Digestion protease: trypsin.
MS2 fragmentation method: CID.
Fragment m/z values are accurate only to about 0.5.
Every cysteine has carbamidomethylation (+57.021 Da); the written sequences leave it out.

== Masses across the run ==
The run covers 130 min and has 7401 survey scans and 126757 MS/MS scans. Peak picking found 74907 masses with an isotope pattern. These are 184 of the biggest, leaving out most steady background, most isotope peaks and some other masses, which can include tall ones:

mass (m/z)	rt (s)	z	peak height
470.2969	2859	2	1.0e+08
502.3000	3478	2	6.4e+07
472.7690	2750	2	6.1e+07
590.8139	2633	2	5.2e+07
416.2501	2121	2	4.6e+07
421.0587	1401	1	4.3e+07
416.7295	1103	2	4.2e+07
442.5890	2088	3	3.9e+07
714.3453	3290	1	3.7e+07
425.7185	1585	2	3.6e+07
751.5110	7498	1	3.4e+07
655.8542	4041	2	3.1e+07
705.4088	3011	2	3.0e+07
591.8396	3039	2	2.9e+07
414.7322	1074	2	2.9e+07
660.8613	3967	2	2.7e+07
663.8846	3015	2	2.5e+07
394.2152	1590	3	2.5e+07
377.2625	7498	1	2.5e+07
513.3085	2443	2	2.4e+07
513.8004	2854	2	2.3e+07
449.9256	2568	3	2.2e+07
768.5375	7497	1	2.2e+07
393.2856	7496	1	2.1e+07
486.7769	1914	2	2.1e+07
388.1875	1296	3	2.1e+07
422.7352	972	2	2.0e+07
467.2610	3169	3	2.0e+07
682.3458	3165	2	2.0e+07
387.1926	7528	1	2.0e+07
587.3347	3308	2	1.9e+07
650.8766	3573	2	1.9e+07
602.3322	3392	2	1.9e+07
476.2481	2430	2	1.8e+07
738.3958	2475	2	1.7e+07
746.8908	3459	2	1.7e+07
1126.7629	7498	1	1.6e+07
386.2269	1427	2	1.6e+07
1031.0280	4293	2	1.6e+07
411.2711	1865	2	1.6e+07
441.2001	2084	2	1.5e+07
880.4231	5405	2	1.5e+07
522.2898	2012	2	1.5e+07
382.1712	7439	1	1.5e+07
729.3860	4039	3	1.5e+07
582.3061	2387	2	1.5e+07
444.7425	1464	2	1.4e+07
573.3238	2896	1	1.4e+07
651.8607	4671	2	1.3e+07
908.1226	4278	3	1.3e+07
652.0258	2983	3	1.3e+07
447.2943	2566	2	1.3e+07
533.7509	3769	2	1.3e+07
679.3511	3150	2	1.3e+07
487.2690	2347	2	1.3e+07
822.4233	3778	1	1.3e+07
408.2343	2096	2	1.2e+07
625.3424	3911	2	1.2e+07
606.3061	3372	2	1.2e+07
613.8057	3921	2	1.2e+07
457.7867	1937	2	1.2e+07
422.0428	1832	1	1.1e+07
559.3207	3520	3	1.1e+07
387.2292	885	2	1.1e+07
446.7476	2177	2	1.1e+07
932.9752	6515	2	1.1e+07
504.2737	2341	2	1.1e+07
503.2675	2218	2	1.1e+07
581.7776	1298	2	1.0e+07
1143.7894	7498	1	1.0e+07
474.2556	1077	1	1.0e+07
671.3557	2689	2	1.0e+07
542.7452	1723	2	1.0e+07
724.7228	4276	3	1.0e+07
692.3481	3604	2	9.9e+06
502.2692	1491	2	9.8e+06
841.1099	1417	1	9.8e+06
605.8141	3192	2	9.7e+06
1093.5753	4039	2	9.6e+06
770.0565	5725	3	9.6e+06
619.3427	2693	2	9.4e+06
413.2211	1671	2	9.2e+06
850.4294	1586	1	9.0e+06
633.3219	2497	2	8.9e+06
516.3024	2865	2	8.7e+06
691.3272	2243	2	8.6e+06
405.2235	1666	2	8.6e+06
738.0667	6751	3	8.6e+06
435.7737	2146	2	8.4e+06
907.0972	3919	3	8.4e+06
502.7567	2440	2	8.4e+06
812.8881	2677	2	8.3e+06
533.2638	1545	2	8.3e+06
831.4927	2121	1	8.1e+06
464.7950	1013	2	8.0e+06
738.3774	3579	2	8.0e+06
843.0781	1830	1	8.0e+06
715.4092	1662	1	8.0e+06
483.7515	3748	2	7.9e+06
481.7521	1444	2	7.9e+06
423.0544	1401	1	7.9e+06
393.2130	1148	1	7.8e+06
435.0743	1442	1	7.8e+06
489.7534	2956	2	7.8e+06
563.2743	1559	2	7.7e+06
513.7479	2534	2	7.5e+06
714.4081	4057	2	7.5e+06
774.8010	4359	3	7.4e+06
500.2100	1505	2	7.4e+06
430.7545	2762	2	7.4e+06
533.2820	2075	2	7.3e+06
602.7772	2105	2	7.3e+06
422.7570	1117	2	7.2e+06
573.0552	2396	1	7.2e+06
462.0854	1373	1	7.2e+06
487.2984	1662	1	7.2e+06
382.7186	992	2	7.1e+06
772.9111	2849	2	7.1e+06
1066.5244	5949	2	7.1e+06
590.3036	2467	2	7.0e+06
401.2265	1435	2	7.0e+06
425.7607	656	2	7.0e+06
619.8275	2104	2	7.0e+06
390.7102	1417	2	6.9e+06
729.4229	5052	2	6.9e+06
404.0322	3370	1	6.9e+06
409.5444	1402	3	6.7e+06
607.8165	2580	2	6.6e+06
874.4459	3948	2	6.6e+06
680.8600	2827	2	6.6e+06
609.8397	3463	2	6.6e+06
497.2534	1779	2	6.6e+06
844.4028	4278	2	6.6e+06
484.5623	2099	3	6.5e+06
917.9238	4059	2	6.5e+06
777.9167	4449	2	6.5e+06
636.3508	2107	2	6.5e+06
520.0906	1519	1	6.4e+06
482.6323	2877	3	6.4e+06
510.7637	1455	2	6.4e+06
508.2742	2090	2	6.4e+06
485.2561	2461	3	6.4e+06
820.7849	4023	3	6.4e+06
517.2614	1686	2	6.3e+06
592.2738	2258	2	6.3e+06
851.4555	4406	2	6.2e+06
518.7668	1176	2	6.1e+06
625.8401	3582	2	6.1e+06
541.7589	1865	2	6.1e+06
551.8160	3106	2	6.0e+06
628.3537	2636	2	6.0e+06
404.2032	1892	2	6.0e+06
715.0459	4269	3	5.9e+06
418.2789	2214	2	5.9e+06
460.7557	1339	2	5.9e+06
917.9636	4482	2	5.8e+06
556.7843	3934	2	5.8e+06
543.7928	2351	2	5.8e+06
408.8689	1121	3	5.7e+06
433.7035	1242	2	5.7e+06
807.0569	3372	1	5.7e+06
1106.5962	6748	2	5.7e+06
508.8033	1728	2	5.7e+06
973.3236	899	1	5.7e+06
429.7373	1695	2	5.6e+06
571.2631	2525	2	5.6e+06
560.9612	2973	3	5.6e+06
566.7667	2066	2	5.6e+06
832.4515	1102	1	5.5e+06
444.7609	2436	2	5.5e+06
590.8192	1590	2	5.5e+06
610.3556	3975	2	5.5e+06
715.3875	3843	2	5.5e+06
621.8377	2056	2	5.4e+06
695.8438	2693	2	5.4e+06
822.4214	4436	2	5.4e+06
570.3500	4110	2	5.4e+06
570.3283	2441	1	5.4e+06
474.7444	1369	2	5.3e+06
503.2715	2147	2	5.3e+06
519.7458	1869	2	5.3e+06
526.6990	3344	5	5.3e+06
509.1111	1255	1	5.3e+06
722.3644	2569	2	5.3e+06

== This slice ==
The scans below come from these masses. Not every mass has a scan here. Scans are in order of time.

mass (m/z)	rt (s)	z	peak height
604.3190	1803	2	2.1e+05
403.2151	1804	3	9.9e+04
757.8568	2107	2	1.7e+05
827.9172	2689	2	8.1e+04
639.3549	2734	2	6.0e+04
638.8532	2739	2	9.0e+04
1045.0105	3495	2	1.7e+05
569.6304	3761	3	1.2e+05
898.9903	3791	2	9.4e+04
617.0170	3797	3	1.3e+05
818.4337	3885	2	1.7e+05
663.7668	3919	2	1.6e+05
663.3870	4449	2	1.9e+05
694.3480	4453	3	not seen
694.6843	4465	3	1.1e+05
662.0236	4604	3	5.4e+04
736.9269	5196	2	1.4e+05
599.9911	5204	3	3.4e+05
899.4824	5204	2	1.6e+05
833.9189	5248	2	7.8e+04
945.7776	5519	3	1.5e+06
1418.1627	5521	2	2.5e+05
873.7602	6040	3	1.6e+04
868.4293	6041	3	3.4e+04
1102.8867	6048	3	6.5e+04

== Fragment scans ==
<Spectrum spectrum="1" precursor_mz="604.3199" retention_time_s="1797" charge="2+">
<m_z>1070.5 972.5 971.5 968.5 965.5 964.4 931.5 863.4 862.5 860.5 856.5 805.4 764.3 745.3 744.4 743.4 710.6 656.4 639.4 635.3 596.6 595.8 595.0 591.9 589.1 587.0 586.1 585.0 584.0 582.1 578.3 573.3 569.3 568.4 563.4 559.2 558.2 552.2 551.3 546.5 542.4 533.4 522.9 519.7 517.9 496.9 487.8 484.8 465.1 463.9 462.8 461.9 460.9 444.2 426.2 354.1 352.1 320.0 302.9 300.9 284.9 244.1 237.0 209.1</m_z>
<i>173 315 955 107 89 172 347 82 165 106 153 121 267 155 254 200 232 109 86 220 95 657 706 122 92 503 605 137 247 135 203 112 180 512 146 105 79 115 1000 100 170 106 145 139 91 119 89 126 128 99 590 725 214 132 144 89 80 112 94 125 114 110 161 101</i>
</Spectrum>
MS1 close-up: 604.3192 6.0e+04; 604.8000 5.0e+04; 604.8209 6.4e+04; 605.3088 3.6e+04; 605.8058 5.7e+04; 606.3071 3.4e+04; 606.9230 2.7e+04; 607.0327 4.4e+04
Ion assignments: 244.1 is y2+ | 444.2 is y4+ | 559.2 is y5+ | 656.4 is y6+ | 743.4 is y7+ | 856.5 is y8+ | 971.5 is y9+ | 1070.5 is y10+ | 237.0 is b2+ | 352.1 is b3+ | 465.1 is b4+ | 764.3 is b7+ | 964.4 is b9+ | 426.2 is y4-H2O+ | 209.1 is a2+ | 595.0 is precursor-H2O++ | 965.5 is b9+ iso1 | 972.5 is y9+ iso1
Sequences that fit:
1. HVDISPDVTPK: 99%

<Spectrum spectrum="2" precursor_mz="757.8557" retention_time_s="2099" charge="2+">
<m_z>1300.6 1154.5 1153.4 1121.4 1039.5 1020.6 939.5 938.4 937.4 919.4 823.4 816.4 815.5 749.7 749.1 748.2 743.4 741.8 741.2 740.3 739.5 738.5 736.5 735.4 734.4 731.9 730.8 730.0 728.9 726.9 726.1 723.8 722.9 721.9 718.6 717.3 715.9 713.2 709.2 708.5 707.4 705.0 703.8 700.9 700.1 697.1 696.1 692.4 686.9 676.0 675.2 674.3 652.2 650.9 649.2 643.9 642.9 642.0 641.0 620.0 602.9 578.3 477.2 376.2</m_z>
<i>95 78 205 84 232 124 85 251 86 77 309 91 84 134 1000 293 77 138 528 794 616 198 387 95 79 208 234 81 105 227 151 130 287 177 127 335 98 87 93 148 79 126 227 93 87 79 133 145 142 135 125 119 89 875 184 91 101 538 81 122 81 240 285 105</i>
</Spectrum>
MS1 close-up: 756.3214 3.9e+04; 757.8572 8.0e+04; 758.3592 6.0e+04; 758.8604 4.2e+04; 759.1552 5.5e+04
Ion assignments: 376.2 is y3+ | 477.2 is y4+ | 578.3 is y5+ | 649.2 is y6+ | 736.5 is y7+ | 823.4 is y8+ | 938.4 is y9+ | 1039.5 is y10+ | 1153.4 is y11+ | 1300.6 is y12+ | 650.9 is y12++ | 707.4 is y13++ | 692.4 is b6+ | 937.4 is b9+ | 642.0 is y12-H2O++ | 674.3 is b6-H2O+ | 675.2 is b6-NH3+ | 919.4 is b9-H2O+ | 749.1 is precursor-H2O++ | 939.5 is y9+ iso1 | 1154.5 is y11+ iso1
Sequences that fit:
1. TLFNTDSSATTSNR: 99%

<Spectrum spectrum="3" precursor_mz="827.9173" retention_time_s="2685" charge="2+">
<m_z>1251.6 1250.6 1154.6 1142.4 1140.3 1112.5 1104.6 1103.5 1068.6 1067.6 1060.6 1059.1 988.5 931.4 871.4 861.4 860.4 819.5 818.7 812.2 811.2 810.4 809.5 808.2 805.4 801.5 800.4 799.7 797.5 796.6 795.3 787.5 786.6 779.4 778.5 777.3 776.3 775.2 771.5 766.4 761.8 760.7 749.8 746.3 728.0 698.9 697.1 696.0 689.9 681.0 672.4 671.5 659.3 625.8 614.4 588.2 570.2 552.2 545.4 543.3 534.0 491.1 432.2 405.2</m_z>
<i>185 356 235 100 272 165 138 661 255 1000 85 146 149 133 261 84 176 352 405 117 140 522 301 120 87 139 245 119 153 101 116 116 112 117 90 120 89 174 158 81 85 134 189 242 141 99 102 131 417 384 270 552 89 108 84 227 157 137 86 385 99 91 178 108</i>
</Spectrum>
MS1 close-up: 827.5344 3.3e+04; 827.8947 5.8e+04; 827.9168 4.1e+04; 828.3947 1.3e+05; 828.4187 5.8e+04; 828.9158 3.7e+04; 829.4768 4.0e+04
Ion assignments: 543.3 is y5+ | 614.4 is y6+ | 671.5 is y7+ | 800.4 is y8+ | 871.4 is y9+ | 1067.6 is y11+ | 1154.6 is y12+ | 698.9 is y14++ | 588.2 is b5+ | 1112.5 is b11+ | 1250.6 is y13-NH3+ | 570.2 is b5-H2O+ | 766.4 is b7-H2O+ | 818.7 is precursor-H2O++ | 672.4 is y7+ iso1 | 801.5 is y8+ iso1 | 1068.6 is y11+ iso1 | 1251.6 is y13-NH3+ iso1
Sequences that fit:
1. EEELSPVAEGAPVTAR: 99%

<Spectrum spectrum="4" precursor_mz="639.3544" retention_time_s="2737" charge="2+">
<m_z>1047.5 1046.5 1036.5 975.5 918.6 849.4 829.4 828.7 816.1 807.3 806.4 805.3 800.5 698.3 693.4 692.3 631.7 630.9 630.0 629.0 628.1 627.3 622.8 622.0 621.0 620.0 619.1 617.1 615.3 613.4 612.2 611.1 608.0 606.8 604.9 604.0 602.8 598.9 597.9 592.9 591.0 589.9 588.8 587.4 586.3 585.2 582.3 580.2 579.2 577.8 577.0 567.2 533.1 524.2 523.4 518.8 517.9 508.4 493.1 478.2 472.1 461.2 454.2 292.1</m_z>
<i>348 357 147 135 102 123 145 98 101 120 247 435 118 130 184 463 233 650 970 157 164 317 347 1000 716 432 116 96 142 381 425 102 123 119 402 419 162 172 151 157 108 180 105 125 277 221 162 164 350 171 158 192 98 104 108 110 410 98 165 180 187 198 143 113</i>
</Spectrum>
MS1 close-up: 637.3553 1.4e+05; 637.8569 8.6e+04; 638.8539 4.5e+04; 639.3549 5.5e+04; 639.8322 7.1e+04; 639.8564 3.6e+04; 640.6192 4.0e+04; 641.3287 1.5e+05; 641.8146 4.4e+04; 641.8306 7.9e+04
Ion assignments: 478.2 is y4+ | 579.2 is y5+ | 692.3 is y6+ | 805.3 is y7+ | 918.6 is y8+ | 975.5 is y9+ | 1046.5 is y10+ | 472.1 is b5+ | 585.2 is b6+ | 698.3 is b7+ | 454.2 is b5-H2O+ | 567.2 is b6-H2O+ | 630.0 is precursor-H2O++ | 580.2 is y5+ iso1 | 693.4 is y6+ iso1 | 806.4 is y7+ iso1
Sequences that fit:
1. TEAGLILTETTK isolated at M+1: 99%

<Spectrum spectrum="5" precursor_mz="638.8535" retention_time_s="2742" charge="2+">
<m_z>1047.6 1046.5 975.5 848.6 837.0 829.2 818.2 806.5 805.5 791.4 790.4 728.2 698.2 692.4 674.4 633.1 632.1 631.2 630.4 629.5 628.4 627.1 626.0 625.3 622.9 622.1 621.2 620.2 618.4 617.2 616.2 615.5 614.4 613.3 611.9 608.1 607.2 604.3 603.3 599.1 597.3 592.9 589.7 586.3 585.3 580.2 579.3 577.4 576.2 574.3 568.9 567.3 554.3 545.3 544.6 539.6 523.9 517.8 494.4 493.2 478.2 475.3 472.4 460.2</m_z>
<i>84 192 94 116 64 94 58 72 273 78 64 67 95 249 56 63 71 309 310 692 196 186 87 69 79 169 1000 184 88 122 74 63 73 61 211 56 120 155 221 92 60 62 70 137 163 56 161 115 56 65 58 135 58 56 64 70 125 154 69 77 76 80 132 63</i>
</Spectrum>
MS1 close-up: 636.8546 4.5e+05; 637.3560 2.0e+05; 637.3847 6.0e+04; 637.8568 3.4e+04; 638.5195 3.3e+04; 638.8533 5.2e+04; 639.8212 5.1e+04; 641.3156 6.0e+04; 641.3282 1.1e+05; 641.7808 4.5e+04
Ion assignments: 478.2 is y4+ | 579.3 is y5+ | 692.4 is y6+ | 805.5 is y7+ | 975.5 is y9+ | 1046.5 is y10+ | 523.9 is y10++ | 472.4 is b5+ | 585.3 is b6+ | 674.4 is y6-H2O+ | 567.3 is b6-H2O+ | 629.5 is precursor-H2O++ | 580.2 is y5+ iso1 | 806.5 is y7+ iso1 | 1047.6 is y10+ iso1
Sequences that fit:
1. TEAGLILTETTK: 99%

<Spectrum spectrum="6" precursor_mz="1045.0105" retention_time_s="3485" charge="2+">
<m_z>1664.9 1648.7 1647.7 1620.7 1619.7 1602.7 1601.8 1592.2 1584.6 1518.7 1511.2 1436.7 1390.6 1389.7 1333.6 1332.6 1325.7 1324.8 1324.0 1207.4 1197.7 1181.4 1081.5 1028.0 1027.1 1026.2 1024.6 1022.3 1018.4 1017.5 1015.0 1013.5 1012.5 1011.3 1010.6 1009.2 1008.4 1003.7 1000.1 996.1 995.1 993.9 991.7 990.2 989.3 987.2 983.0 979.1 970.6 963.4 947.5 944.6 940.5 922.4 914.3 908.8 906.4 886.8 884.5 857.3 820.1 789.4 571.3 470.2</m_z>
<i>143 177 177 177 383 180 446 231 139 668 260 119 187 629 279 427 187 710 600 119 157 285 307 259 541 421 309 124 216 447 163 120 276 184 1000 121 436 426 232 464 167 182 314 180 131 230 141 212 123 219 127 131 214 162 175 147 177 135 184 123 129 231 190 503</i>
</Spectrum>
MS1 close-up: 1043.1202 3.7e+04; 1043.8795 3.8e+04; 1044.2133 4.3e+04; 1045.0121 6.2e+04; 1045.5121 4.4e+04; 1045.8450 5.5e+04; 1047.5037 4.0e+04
Ion assignments: 470.2 is y4+ | 1332.6 is y11+ | 1389.7 is y12+ | 1518.7 is y13+ | 1647.7 is y14+ | 1619.7 is b15+ | 940.5 is y8-NH3+ | 1601.8 is b15-H2O+ | 571.3 is y5+ or b6+ | 1333.6 is y11+ iso1 | 1390.6 is y12+ iso1 | 1602.7 is b15-H2O+ iso1 | 1620.7 is b15+ iso1 | 1648.7 is y14+ iso1
Sequences that fit:
1. LGATVEEGPDYCIITPPEK: 90%

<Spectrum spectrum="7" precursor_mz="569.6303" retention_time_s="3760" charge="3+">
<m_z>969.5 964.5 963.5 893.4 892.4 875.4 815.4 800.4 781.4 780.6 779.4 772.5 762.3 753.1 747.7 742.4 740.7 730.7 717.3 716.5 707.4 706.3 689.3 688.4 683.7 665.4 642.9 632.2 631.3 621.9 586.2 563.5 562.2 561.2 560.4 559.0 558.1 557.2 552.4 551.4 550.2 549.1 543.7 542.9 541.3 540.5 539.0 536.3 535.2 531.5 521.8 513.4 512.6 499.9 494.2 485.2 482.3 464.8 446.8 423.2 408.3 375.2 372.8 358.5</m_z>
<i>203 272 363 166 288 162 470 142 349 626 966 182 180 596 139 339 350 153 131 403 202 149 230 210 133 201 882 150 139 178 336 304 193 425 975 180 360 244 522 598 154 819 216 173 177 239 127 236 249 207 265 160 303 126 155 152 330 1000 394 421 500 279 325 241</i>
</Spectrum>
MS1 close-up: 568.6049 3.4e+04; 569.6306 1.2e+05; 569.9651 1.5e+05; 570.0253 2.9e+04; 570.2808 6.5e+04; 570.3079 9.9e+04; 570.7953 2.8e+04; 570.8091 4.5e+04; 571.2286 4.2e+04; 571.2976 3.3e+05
Ion assignments: 423.2 is y3+ | 665.4 is y5+ | 779.4 is y6+ | 892.4 is y7+ | 446.8 is y7++ | 963.5 is y8+ | 482.3 is y8++ | 539.0 is y9++ | 631.3 is b6+ | 372.8 is b7++ | 815.4 is b8+ | 408.3 is b8++ | 464.8 is b9++ | 521.8 is b10++ | 586.2 is b11++ | 642.9 is b12++ | 716.5 is b13++ | 762.3 is y6-NH3+ | 780.6 is y6+ iso1 | 893.4 is y7+ iso1 | 964.5 is y8+ iso1
Sequences that fit:
1. KAN(+0.98)GQMLAINEIFEK: 90%

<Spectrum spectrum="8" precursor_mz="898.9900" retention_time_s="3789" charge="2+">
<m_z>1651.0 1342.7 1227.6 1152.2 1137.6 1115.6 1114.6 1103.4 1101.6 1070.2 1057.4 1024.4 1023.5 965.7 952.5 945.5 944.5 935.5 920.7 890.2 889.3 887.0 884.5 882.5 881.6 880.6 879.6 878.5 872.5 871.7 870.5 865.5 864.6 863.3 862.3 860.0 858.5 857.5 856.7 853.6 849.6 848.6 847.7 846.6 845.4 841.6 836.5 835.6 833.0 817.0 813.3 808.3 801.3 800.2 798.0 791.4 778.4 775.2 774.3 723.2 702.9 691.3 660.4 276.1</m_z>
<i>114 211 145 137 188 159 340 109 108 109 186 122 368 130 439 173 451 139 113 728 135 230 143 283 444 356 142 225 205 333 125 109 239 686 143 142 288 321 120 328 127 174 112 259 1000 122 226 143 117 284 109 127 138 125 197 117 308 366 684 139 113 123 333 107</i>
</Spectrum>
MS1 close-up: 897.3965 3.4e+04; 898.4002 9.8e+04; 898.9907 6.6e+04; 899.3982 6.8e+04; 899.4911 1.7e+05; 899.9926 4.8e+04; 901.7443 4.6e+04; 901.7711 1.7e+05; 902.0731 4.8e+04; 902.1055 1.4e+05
Ion assignments: 660.4 is y6+ | 774.3 is y7+ | 845.4 is y8+ | 944.5 is y9+ | 1114.6 is y11+ | 1227.6 is y12+ | 1342.7 is y13+ | 853.6 is b9+ | 952.5 is b10+ | 1023.5 is b11+ | 1137.6 is b12+ | 836.5 is b9-NH3+ | 935.5 is b10-NH3+ | 1651.0 is b17+ or y17-H2O+ | 890.2 is precursor-H2O++ | 775.2 is y7+ iso1 | 945.5 is y9+ iso1 | 1024.4 is b11+ iso1 | 1115.6 is y11+ iso1
Sequences that fit:
1. QAAALDLGLVANPTESVK: 99%

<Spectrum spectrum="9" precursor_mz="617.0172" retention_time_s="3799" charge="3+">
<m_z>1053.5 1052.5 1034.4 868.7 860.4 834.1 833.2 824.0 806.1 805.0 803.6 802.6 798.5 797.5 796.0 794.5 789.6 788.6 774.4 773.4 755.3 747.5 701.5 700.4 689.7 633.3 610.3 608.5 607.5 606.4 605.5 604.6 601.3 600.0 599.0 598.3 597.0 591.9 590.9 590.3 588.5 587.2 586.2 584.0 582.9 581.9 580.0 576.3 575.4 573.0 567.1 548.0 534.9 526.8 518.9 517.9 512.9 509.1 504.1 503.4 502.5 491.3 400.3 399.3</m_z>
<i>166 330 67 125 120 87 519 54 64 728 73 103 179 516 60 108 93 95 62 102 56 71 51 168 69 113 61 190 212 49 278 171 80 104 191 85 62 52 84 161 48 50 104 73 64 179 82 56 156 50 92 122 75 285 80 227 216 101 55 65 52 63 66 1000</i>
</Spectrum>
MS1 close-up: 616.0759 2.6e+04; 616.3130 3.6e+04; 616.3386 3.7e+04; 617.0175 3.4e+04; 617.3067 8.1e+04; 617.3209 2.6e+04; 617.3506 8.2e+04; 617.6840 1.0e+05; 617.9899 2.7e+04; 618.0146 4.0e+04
Ion assignments: 700.4 is y6+ | 797.5 is y7+ | 399.3 is y7++ | 548.0 is y10++ | 833.2 is y15++ | 868.7 is y16++ | 755.3 is b7+ | 1052.5 is b10+ | 575.4 is b11++ | 517.9 is b10-H2O++ | 794.5 is b15-H2O++ | 526.8 is b10++ or y14+++ | 701.5 is y6+ iso1 | 798.5 is y7+ iso1 | 1053.5 is b10+ iso1
Sequences that fit:
1. LASFQHAPSIPPFIVPK: 95%

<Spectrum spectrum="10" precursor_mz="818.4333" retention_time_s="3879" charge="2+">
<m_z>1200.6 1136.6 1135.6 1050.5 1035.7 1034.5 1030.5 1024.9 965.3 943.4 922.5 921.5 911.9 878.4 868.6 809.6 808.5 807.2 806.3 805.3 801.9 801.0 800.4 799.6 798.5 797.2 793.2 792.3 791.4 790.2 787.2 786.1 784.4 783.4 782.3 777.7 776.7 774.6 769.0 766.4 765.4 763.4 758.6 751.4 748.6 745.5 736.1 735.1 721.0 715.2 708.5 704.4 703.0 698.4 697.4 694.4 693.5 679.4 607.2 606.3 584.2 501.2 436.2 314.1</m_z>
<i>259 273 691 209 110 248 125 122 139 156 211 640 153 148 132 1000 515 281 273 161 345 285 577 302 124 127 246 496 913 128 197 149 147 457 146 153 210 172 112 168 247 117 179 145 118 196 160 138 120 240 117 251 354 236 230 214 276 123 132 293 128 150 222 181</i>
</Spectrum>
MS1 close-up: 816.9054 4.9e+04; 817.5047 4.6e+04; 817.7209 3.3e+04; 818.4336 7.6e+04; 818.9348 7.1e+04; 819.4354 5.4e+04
Ion assignments: 436.2 is y4+ | 606.3 is y6+ | 693.5 is y7+ | 808.5 is y8+ | 921.5 is y9+ | 1034.5 is y10+ | 1135.6 is y11+ | 783.4 is y15++ | 501.2 is b5+ | 715.2 is b7+ | 943.4 is b9+ | 1030.5 is b10+ | 1200.6 is b12+ | 584.2 is b6-H2O+ | 697.4 is b7-H2O+ | 698.4 is b7-NH3+ | 809.6 is precursor-H2O++ | 607.2 is y6+ iso1 | 922.5 is y9+ iso1 | 1035.7 is y10+ iso1 | 1136.6 is y11+ iso1
Sequences that fit:
1. ATNTLTLIDSGIGMTK: 99%

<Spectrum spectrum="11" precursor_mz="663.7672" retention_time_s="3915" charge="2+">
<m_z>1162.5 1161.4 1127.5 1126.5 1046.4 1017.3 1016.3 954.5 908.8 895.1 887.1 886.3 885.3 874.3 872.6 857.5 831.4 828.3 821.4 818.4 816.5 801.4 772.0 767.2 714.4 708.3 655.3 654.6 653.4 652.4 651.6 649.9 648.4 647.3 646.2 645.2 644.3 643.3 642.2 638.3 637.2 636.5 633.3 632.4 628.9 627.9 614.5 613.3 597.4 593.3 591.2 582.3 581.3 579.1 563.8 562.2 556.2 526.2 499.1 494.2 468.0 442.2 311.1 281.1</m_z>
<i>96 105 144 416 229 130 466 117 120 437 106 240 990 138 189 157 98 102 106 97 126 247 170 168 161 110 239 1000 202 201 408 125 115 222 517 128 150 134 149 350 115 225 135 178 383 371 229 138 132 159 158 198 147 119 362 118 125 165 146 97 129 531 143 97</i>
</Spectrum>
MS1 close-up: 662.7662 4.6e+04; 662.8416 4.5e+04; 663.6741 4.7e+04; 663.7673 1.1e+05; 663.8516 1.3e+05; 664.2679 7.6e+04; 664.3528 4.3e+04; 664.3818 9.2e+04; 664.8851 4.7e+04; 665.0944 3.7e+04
Ion assignments: 281.1 is y2+ | 526.2 is y5+ | 714.4 is y7+ | 828.3 is y9+ | 885.3 is y10+ | 1016.3 is y11+ | 311.1 is b4+ | 442.2 is b5+ | 499.1 is b6+ | 556.2 is b7+ | 613.3 is b8+ | 801.4 is b10+ | 1046.4 is b13+ | 1161.4 is b14+ | 642.2 is a9+ | 654.6 is precursor-H2O++ | 886.3 is y10+ iso1 | 1017.3 is y11+ iso1 | 1162.5 is b14+ iso1
Sequences that fit:
1. AAPAMGGGGMGGMDF: 99%

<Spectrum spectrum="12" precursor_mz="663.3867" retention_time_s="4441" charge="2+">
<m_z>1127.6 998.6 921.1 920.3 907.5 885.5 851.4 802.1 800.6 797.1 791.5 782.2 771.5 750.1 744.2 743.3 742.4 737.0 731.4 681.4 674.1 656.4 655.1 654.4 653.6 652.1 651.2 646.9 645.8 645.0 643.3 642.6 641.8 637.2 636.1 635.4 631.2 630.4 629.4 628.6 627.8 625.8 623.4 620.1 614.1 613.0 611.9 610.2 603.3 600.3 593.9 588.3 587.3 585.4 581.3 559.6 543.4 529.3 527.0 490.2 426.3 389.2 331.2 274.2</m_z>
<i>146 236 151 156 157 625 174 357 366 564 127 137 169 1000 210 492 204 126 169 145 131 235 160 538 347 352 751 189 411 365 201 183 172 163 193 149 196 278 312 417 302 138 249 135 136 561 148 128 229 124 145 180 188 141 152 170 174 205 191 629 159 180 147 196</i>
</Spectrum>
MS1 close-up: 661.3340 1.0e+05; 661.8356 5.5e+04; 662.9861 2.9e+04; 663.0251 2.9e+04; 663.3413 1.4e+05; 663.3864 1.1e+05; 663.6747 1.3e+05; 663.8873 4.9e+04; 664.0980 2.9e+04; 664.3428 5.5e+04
Ion assignments: 331.2 is y3+ | 543.4 is y5+ | 656.4 is y6+ | 771.5 is y7+ | 885.5 is y8+ | 998.6 is y9+ | 1127.6 is y10+ | 613.0 is y11++ | 654.4 is precursor-H2O++
Sequences that fit:
1. TPELNDILVALK: 99%

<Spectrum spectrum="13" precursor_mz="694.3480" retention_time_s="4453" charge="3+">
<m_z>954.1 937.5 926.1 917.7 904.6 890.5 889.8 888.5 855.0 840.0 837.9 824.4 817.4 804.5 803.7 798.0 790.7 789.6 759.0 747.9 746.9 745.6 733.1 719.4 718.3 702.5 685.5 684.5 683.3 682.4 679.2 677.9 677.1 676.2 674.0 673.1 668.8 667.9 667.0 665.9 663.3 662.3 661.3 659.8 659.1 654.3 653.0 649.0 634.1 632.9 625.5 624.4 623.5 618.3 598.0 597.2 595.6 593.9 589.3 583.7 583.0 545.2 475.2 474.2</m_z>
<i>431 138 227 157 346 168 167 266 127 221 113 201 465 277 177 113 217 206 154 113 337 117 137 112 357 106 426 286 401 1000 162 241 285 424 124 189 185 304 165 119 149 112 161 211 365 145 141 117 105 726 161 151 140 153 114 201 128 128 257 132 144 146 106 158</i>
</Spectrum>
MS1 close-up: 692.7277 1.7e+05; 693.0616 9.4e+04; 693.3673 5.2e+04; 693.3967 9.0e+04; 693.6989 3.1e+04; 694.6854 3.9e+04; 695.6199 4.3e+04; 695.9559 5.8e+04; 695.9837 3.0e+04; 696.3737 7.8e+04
Ion assignments: 474.2 is y4+ | 589.3 is y5+ | 718.3 is y6+ | 817.4 is y7+ | 888.5 is y8+ | 824.4 is b7+ | 937.5 is b8+ | 632.9 is b11++ | 682.4 is b12++ | 746.9 is b13++ | 804.5 is b14++ | 840.0 is b15++ | 904.6 is b16++ | 954.1 is b17++ | 719.4 is y6+ iso1
Sequences that fit:
1. LHEMVDVLQQAVEDAEVR: 99%

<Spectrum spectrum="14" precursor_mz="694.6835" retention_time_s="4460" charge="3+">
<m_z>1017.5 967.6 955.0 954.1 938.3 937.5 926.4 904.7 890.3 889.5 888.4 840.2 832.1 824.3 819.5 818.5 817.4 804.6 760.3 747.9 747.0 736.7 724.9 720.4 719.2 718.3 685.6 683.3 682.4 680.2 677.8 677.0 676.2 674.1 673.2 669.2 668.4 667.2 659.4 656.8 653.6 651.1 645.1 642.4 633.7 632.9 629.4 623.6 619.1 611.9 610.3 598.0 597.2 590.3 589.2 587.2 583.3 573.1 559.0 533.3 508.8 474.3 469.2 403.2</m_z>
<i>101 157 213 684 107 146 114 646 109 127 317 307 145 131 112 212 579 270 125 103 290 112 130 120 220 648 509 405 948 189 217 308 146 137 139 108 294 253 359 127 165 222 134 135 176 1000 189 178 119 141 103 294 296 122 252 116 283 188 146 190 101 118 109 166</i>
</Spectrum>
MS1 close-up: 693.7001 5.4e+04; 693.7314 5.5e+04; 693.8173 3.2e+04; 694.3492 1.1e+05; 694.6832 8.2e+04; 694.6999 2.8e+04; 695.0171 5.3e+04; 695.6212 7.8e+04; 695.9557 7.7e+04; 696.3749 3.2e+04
Ion assignments: 403.2 is y3+ | 474.3 is y4+ | 589.2 is y5+ | 718.3 is y6+ | 817.4 is y7+ | 888.4 is y8+ | 508.8 is y9++ | 629.4 is y11++ | 736.7 is y13++ | 610.3 is b5+ | 824.3 is b7+ | 937.5 is b8+ | 469.2 is b8++ | 533.3 is b9++ | 597.2 is b10++ | 632.9 is b11++ | 682.4 is b12++ | 747.0 is b13++ | 804.6 is b14++ | 840.2 is b15++ | 904.7 is b16++ | 954.1 is b17++ | 590.3 is y5+ iso1 | 719.2 is y6+ iso1 | 818.5 is y7+ iso1 | 889.5 is y8+ iso1 | 938.3 is b8+ iso1
Sequences that fit:
1. LHEMVDVLQQAVEDAEVR isolated at M+1: 99%

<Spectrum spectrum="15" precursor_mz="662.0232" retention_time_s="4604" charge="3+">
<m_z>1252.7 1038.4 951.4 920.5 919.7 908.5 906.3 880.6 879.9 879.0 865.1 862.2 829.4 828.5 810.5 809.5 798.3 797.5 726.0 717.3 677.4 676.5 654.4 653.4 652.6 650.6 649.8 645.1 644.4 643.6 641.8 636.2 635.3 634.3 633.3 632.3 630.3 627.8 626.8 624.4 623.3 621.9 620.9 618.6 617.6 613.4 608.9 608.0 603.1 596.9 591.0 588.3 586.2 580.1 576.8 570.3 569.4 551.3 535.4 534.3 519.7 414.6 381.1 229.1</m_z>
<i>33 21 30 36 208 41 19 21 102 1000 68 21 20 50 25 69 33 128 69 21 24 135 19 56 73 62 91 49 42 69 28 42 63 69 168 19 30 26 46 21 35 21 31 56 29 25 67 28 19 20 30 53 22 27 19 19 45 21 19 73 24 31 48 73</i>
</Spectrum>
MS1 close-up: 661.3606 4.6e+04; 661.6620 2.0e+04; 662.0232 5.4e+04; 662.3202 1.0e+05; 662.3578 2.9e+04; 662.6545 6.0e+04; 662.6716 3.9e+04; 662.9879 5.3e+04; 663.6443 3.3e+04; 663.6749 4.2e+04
Ion assignments: 534.3 is y4+ | 633.3 is y5+ | 588.3 is y10++ | 623.3 is b6+ | 809.5 is b7+ | 908.5 is b8+ | 1252.7 is b11+ | 626.8 is b11++ | 676.5 is b12++ | 726.0 is b13++ | 919.7 is b16++ | 229.1 is y2-NH3+ | 535.4 is y4+ iso1 | 634.3 is y5+ iso1 | 810.5 is b7+ iso1
Sequences that fit:
1. VPITVLWVDDNVVCQVK: 90%

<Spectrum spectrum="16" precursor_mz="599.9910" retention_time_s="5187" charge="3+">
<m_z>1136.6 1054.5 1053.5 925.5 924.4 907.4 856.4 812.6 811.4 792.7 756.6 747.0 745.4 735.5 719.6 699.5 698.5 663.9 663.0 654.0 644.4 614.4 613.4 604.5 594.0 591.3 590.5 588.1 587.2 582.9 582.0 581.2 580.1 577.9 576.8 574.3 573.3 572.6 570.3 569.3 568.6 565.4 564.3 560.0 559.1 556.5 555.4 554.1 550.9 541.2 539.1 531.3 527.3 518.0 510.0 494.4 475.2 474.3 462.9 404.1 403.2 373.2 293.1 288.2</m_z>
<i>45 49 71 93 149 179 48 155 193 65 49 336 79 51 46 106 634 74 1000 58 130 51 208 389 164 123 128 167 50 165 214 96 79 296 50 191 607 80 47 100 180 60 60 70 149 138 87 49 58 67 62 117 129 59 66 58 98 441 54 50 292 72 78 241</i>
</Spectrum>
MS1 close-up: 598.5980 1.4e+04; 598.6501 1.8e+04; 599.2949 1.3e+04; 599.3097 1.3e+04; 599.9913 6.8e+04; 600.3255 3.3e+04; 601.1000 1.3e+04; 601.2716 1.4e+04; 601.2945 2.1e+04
Ion assignments: 288.2 is y2+ | 403.2 is y3+ | 474.3 is y4+ | 573.3 is y5+ | 644.4 is y6+ | 745.4 is y7+ | 373.2 is y7++ | 494.4 is y9++ | 559.1 is y10++ | 581.2 is b6+ | 811.4 is b8+ | 924.4 is b9+ | 462.9 is b9++ | 1053.5 is b10+ | 527.3 is b10++ | 577.9 is b11++ | 613.4 is b12++ | 663.0 is b13++ | 698.5 is b14++ | 856.4 is y8-H2O+ | 1136.6 is b11-H2O+ | 604.5 is b12-H2O++ | 747.0 is b15-H2O++ | 594.0 is precursor-H2O+++ | 404.1 is y3+ iso1 | 475.2 is y4+ iso1 | 574.3 is y5+ iso1 | 925.5 is b9+ iso1 | 1054.5 is b10+ iso1
Sequences that fit:
1. IPAEVATEIETAVADLR: 99%

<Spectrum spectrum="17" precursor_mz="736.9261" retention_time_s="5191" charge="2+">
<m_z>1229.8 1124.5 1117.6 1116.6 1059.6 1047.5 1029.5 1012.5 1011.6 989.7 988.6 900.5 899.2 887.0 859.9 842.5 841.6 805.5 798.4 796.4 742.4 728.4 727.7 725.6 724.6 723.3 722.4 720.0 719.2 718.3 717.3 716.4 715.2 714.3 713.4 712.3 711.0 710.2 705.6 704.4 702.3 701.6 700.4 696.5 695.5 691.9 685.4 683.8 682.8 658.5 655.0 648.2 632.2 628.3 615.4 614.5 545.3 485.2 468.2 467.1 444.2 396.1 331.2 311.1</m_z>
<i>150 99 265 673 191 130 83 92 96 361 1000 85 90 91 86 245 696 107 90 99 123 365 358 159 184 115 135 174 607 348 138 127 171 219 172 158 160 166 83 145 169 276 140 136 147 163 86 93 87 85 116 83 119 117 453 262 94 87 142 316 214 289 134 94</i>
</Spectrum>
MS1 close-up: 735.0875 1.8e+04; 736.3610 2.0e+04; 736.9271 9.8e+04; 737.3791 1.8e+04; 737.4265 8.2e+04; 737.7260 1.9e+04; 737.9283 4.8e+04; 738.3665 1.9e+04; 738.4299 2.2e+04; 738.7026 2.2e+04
Ion assignments: 331.2 is y3+ | 444.2 is y4+ | 628.3 is y6+ | 742.4 is y7+ | 841.6 is y8+ | 988.6 is y9+ | 1059.6 is y10+ | 1116.6 is y11+ | 1229.8 is y12+ | 615.4 is y12++ | 485.2 is b5+ | 632.2 is b6+ | 1029.5 is b10+ | 396.1 is b4-H2O+ | 467.1 is b5-H2O+ | 713.4 is b7-H2O+ | 714.3 is b7-NH3+ | 1011.6 is b10-H2O+ | 1124.5 is b11-H2O+ | 727.7 is precursor-H2O++ | 842.5 is y8+ iso1 | 989.7 is y9+ iso1 | 1117.6 is y11+ iso1
Sequences that fit:
1. ENIGAFVNALLLAK: 99%

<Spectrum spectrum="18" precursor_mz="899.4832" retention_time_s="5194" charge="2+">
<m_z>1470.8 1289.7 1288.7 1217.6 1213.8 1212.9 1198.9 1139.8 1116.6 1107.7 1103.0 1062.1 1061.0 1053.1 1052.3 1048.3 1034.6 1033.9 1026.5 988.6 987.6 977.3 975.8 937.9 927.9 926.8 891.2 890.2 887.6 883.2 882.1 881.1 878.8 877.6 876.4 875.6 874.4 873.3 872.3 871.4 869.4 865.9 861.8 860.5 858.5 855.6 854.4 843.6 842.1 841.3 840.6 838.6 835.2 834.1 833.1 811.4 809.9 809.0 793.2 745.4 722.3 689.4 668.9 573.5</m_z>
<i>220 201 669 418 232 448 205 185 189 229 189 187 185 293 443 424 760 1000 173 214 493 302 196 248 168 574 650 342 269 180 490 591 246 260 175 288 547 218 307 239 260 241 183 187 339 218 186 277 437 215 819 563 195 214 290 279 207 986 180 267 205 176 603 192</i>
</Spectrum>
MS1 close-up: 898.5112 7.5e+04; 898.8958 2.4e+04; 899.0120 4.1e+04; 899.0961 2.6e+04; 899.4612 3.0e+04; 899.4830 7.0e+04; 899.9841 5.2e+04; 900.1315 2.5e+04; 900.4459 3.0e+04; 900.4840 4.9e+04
Ion assignments: 745.4 is y7+ | 874.4 is y8+ | 987.6 is y9+ | 1116.6 is y10+ | 1217.6 is y11+ | 1288.7 is y12+ | 811.4 is b8+ | 890.2 is precursor-H2O++ | 875.6 is y8+ iso1 | 988.6 is y9+ iso1 | 1289.7 is y12+ iso1
Sequences that fit:
1. IPAEVATEIETAVADLR: 90%

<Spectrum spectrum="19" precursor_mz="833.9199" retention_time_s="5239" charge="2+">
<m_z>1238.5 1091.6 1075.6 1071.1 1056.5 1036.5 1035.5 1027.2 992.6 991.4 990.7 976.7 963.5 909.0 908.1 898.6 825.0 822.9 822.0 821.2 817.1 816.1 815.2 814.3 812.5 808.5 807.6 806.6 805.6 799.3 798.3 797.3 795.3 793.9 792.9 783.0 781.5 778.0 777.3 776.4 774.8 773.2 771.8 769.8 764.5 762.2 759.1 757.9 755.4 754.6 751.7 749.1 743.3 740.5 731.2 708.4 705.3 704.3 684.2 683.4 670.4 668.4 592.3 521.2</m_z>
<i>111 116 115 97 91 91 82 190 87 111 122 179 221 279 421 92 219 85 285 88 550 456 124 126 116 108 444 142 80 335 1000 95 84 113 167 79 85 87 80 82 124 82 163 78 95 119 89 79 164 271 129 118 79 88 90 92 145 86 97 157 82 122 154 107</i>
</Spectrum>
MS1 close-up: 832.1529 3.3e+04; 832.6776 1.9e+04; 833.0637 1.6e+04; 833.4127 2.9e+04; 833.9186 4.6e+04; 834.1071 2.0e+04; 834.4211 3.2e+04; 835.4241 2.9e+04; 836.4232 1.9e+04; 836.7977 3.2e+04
Ion assignments: 521.2 is y4+ | 592.3 is y5+ | 705.3 is y6+ | 963.5 is y8+ | 1091.6 is y9+ | 1238.5 is y10+ | 704.3 is b6+ | 1075.6 is b9+ | 825.0 is precursor-H2O++
Sequences that fit:
1. LGEEFQEELANFLK: 99%

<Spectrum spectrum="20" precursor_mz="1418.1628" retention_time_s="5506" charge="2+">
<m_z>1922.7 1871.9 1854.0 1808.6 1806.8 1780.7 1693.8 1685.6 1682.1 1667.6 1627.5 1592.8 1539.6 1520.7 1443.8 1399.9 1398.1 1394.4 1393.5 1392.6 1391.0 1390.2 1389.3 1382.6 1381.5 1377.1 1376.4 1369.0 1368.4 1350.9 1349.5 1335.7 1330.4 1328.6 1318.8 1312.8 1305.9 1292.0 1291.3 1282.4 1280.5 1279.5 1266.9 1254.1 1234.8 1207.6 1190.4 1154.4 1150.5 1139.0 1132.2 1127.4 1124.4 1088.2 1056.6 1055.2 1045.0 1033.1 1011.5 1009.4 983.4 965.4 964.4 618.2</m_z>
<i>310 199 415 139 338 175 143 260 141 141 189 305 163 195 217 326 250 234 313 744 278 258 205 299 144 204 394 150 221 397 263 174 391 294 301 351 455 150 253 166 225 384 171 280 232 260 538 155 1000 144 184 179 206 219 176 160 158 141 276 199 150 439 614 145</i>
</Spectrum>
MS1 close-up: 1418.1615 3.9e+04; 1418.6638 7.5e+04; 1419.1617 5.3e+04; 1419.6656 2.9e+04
Ion assignments: 618.2 is y5+ | 964.4 is y8+ | 1150.5 is y10+ | 1279.5 is y11+ | 1392.6 is y12+ | 1592.8 is y14+ | 1693.8 is y15+ | 1806.8 is y16+ | 1443.8 is b15+ | 1871.9 is b19+ | 1011.5 is b11-H2O+ | 1124.4 is b12-H2O+ | 1854.0 is b19-H2O+ | 965.4 is y8+ iso1 | 1280.5 is y11+ iso1 | 1393.5 is y12+ iso1
Sequences that fit:
1. LSGNASPSAEDLTSILESVGCEIDNEK: 90%

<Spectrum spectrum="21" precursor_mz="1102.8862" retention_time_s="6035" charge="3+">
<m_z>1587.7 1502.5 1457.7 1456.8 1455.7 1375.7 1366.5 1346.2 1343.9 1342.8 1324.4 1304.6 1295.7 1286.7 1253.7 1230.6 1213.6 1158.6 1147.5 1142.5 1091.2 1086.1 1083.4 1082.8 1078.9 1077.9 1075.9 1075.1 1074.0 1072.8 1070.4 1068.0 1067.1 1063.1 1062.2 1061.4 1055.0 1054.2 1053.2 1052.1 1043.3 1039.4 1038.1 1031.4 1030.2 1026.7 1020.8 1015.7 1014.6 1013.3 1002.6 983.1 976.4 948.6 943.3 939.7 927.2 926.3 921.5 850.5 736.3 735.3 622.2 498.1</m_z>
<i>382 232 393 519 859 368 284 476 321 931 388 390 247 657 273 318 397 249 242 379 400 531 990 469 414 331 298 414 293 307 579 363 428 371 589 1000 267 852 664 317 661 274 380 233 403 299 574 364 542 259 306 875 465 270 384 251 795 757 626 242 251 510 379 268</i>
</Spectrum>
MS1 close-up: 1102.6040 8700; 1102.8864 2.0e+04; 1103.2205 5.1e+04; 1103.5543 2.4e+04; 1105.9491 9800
Ion assignments: 622.2 is y5+ | 735.3 is y6+ | 976.4 is y8+ | 1304.6 is y11+ | 926.3 is y16++ | 983.1 is y17++ | 1083.4 is y19++ | 1147.5 is y20++ | 498.1 is b5+ | 943.3 is b10+ | 1014.6 is b11+ | 1142.5 is b12+ | 1213.6 is b13+ | 1455.7 is b15+ | 1286.7 is b25++ | 1502.5 is y28-H2O++ | 736.3 is y6+ iso1 | 1015.7 is b11+ iso1 | 1456.8 is b15+ iso1
Sequences that fit:
1. LDGLVSSAAEAQAELPDSTFTVQQLIDNFAR: 90%

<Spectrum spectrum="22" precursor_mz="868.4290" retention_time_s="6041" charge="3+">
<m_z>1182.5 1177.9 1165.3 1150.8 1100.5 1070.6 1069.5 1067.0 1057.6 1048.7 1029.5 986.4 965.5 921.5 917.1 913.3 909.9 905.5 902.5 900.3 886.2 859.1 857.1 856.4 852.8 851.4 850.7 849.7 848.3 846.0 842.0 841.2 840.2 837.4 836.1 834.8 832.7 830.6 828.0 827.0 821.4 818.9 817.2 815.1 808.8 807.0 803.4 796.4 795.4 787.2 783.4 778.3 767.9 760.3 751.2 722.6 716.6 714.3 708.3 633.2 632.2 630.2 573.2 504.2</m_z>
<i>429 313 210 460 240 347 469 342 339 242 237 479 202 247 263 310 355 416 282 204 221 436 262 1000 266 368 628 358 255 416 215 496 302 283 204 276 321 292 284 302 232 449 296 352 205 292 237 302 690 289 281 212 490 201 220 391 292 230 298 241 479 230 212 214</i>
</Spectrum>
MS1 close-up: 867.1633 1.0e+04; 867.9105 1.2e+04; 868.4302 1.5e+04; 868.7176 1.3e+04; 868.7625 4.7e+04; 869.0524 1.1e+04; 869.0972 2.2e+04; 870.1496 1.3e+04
Ion assignments: 504.2 is y5+ | 632.2 is y6+ | 795.4 is y7+ | 1029.5 is y9+ | 767.9 is y14++ | 817.2 is y15++ | 846.0 is y16++ | 902.5 is y17++ | 1067.0 is y21++ | 573.2 is b6+ | 630.2 is b7+ | 913.3 is b10+ | 1069.5 is b12+ | 1182.5 is b13+ | 722.6 is b16++ | 986.4 is b20++ | 1150.8 is b23++ | 778.3 is y7-NH3+ | 848.3 is y8-H2O+ | 633.2 is y6+ iso1 | 796.4 is y7+ iso1 | 1070.6 is b12+ iso1
Sequences that fit:
1. GPSMVTGGLIGVLGGFMYAYQNSAGR: 90%

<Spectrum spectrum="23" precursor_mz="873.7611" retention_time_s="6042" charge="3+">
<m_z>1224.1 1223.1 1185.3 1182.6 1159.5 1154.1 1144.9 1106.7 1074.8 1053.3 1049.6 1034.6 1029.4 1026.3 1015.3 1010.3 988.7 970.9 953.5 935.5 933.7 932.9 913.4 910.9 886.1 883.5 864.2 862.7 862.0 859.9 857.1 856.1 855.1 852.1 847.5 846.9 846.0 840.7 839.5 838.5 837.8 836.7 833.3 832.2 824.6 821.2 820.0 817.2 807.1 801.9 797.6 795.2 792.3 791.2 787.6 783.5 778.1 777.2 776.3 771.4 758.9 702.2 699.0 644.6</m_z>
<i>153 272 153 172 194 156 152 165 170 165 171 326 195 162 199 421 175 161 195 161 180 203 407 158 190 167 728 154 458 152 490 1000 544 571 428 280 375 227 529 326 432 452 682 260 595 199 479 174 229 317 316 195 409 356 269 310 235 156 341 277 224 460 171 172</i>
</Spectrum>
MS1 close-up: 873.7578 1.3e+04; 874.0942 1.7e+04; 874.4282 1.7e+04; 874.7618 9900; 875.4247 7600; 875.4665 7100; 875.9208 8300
Relative to scan 22, the neutral mass is about 16.00 Da heavier. The peaks in common include that scan's b13+, y7+ and y9+. Moved by the same mass, divided by the ion's charge: scan 22's y14++ to 776.3, y21++ to 1074.8.
Ion assignments: 795.2 is y7+ | 1029.4 is y9+ | 776.3 is y14++ | 1074.8 is y21++ | 1182.6 is b13+ | 1223.1 is b25++ | 913.4 is b10+ or b19++ | 1159.5 is y10-NH3+ or b23++
Sequences that fit:
1. GPSMVTGGLIGVLGGFM(+15.99)YAYQNSAGR: 85%

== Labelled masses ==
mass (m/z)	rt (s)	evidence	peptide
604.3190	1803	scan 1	HVDISPDVTPK
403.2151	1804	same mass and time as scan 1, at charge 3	HVDISPDVTPK
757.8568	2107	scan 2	TLFNTDSSATTSNR
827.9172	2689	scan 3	EEELSPVAEGAPVTAR
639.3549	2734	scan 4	TEAGLILTETTK isolated at M+1
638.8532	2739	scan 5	TEAGLILTETTK
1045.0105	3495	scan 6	LGATVEEGPDYCIITPPEK
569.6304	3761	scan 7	KAN(+0.98)GQMLAINEIFEK
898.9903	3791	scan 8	QAAALDLGLVANPTESVK
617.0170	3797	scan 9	LASFQHAPSIPPFIVPK
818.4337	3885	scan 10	ATNTLTLIDSGIGMTK
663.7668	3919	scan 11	AAPAMGGGGMGGMDF
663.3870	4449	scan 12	TPELNDILVALK
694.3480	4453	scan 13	LHEMVDVLQQAVEDAEVR
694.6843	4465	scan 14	LHEMVDVLQQAVEDAEVR isolated at M+1
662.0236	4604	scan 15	VPITVLWVDDNVVCQVK
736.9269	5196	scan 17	ENIGAFVNALLLAK
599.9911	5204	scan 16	IPAEVATEIETAVADLR
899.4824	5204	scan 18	IPAEVATEIETAVADLR
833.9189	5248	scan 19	LGEEFQEELANFLK
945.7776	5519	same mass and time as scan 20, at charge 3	LSGNASPSAEDLTSILESVGCEIDNEK
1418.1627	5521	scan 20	LSGNASPSAEDLTSILESVGCEIDNEK
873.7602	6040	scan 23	GPSMVTGGLIGVLGGFM(+15.99)YAYQNSAGR
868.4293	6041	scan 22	GPSMVTGGLIGVLGGFMYAYQNSAGR
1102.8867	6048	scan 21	LDGLVSSAAEAQAELPDSTFTVQQLIDNFAR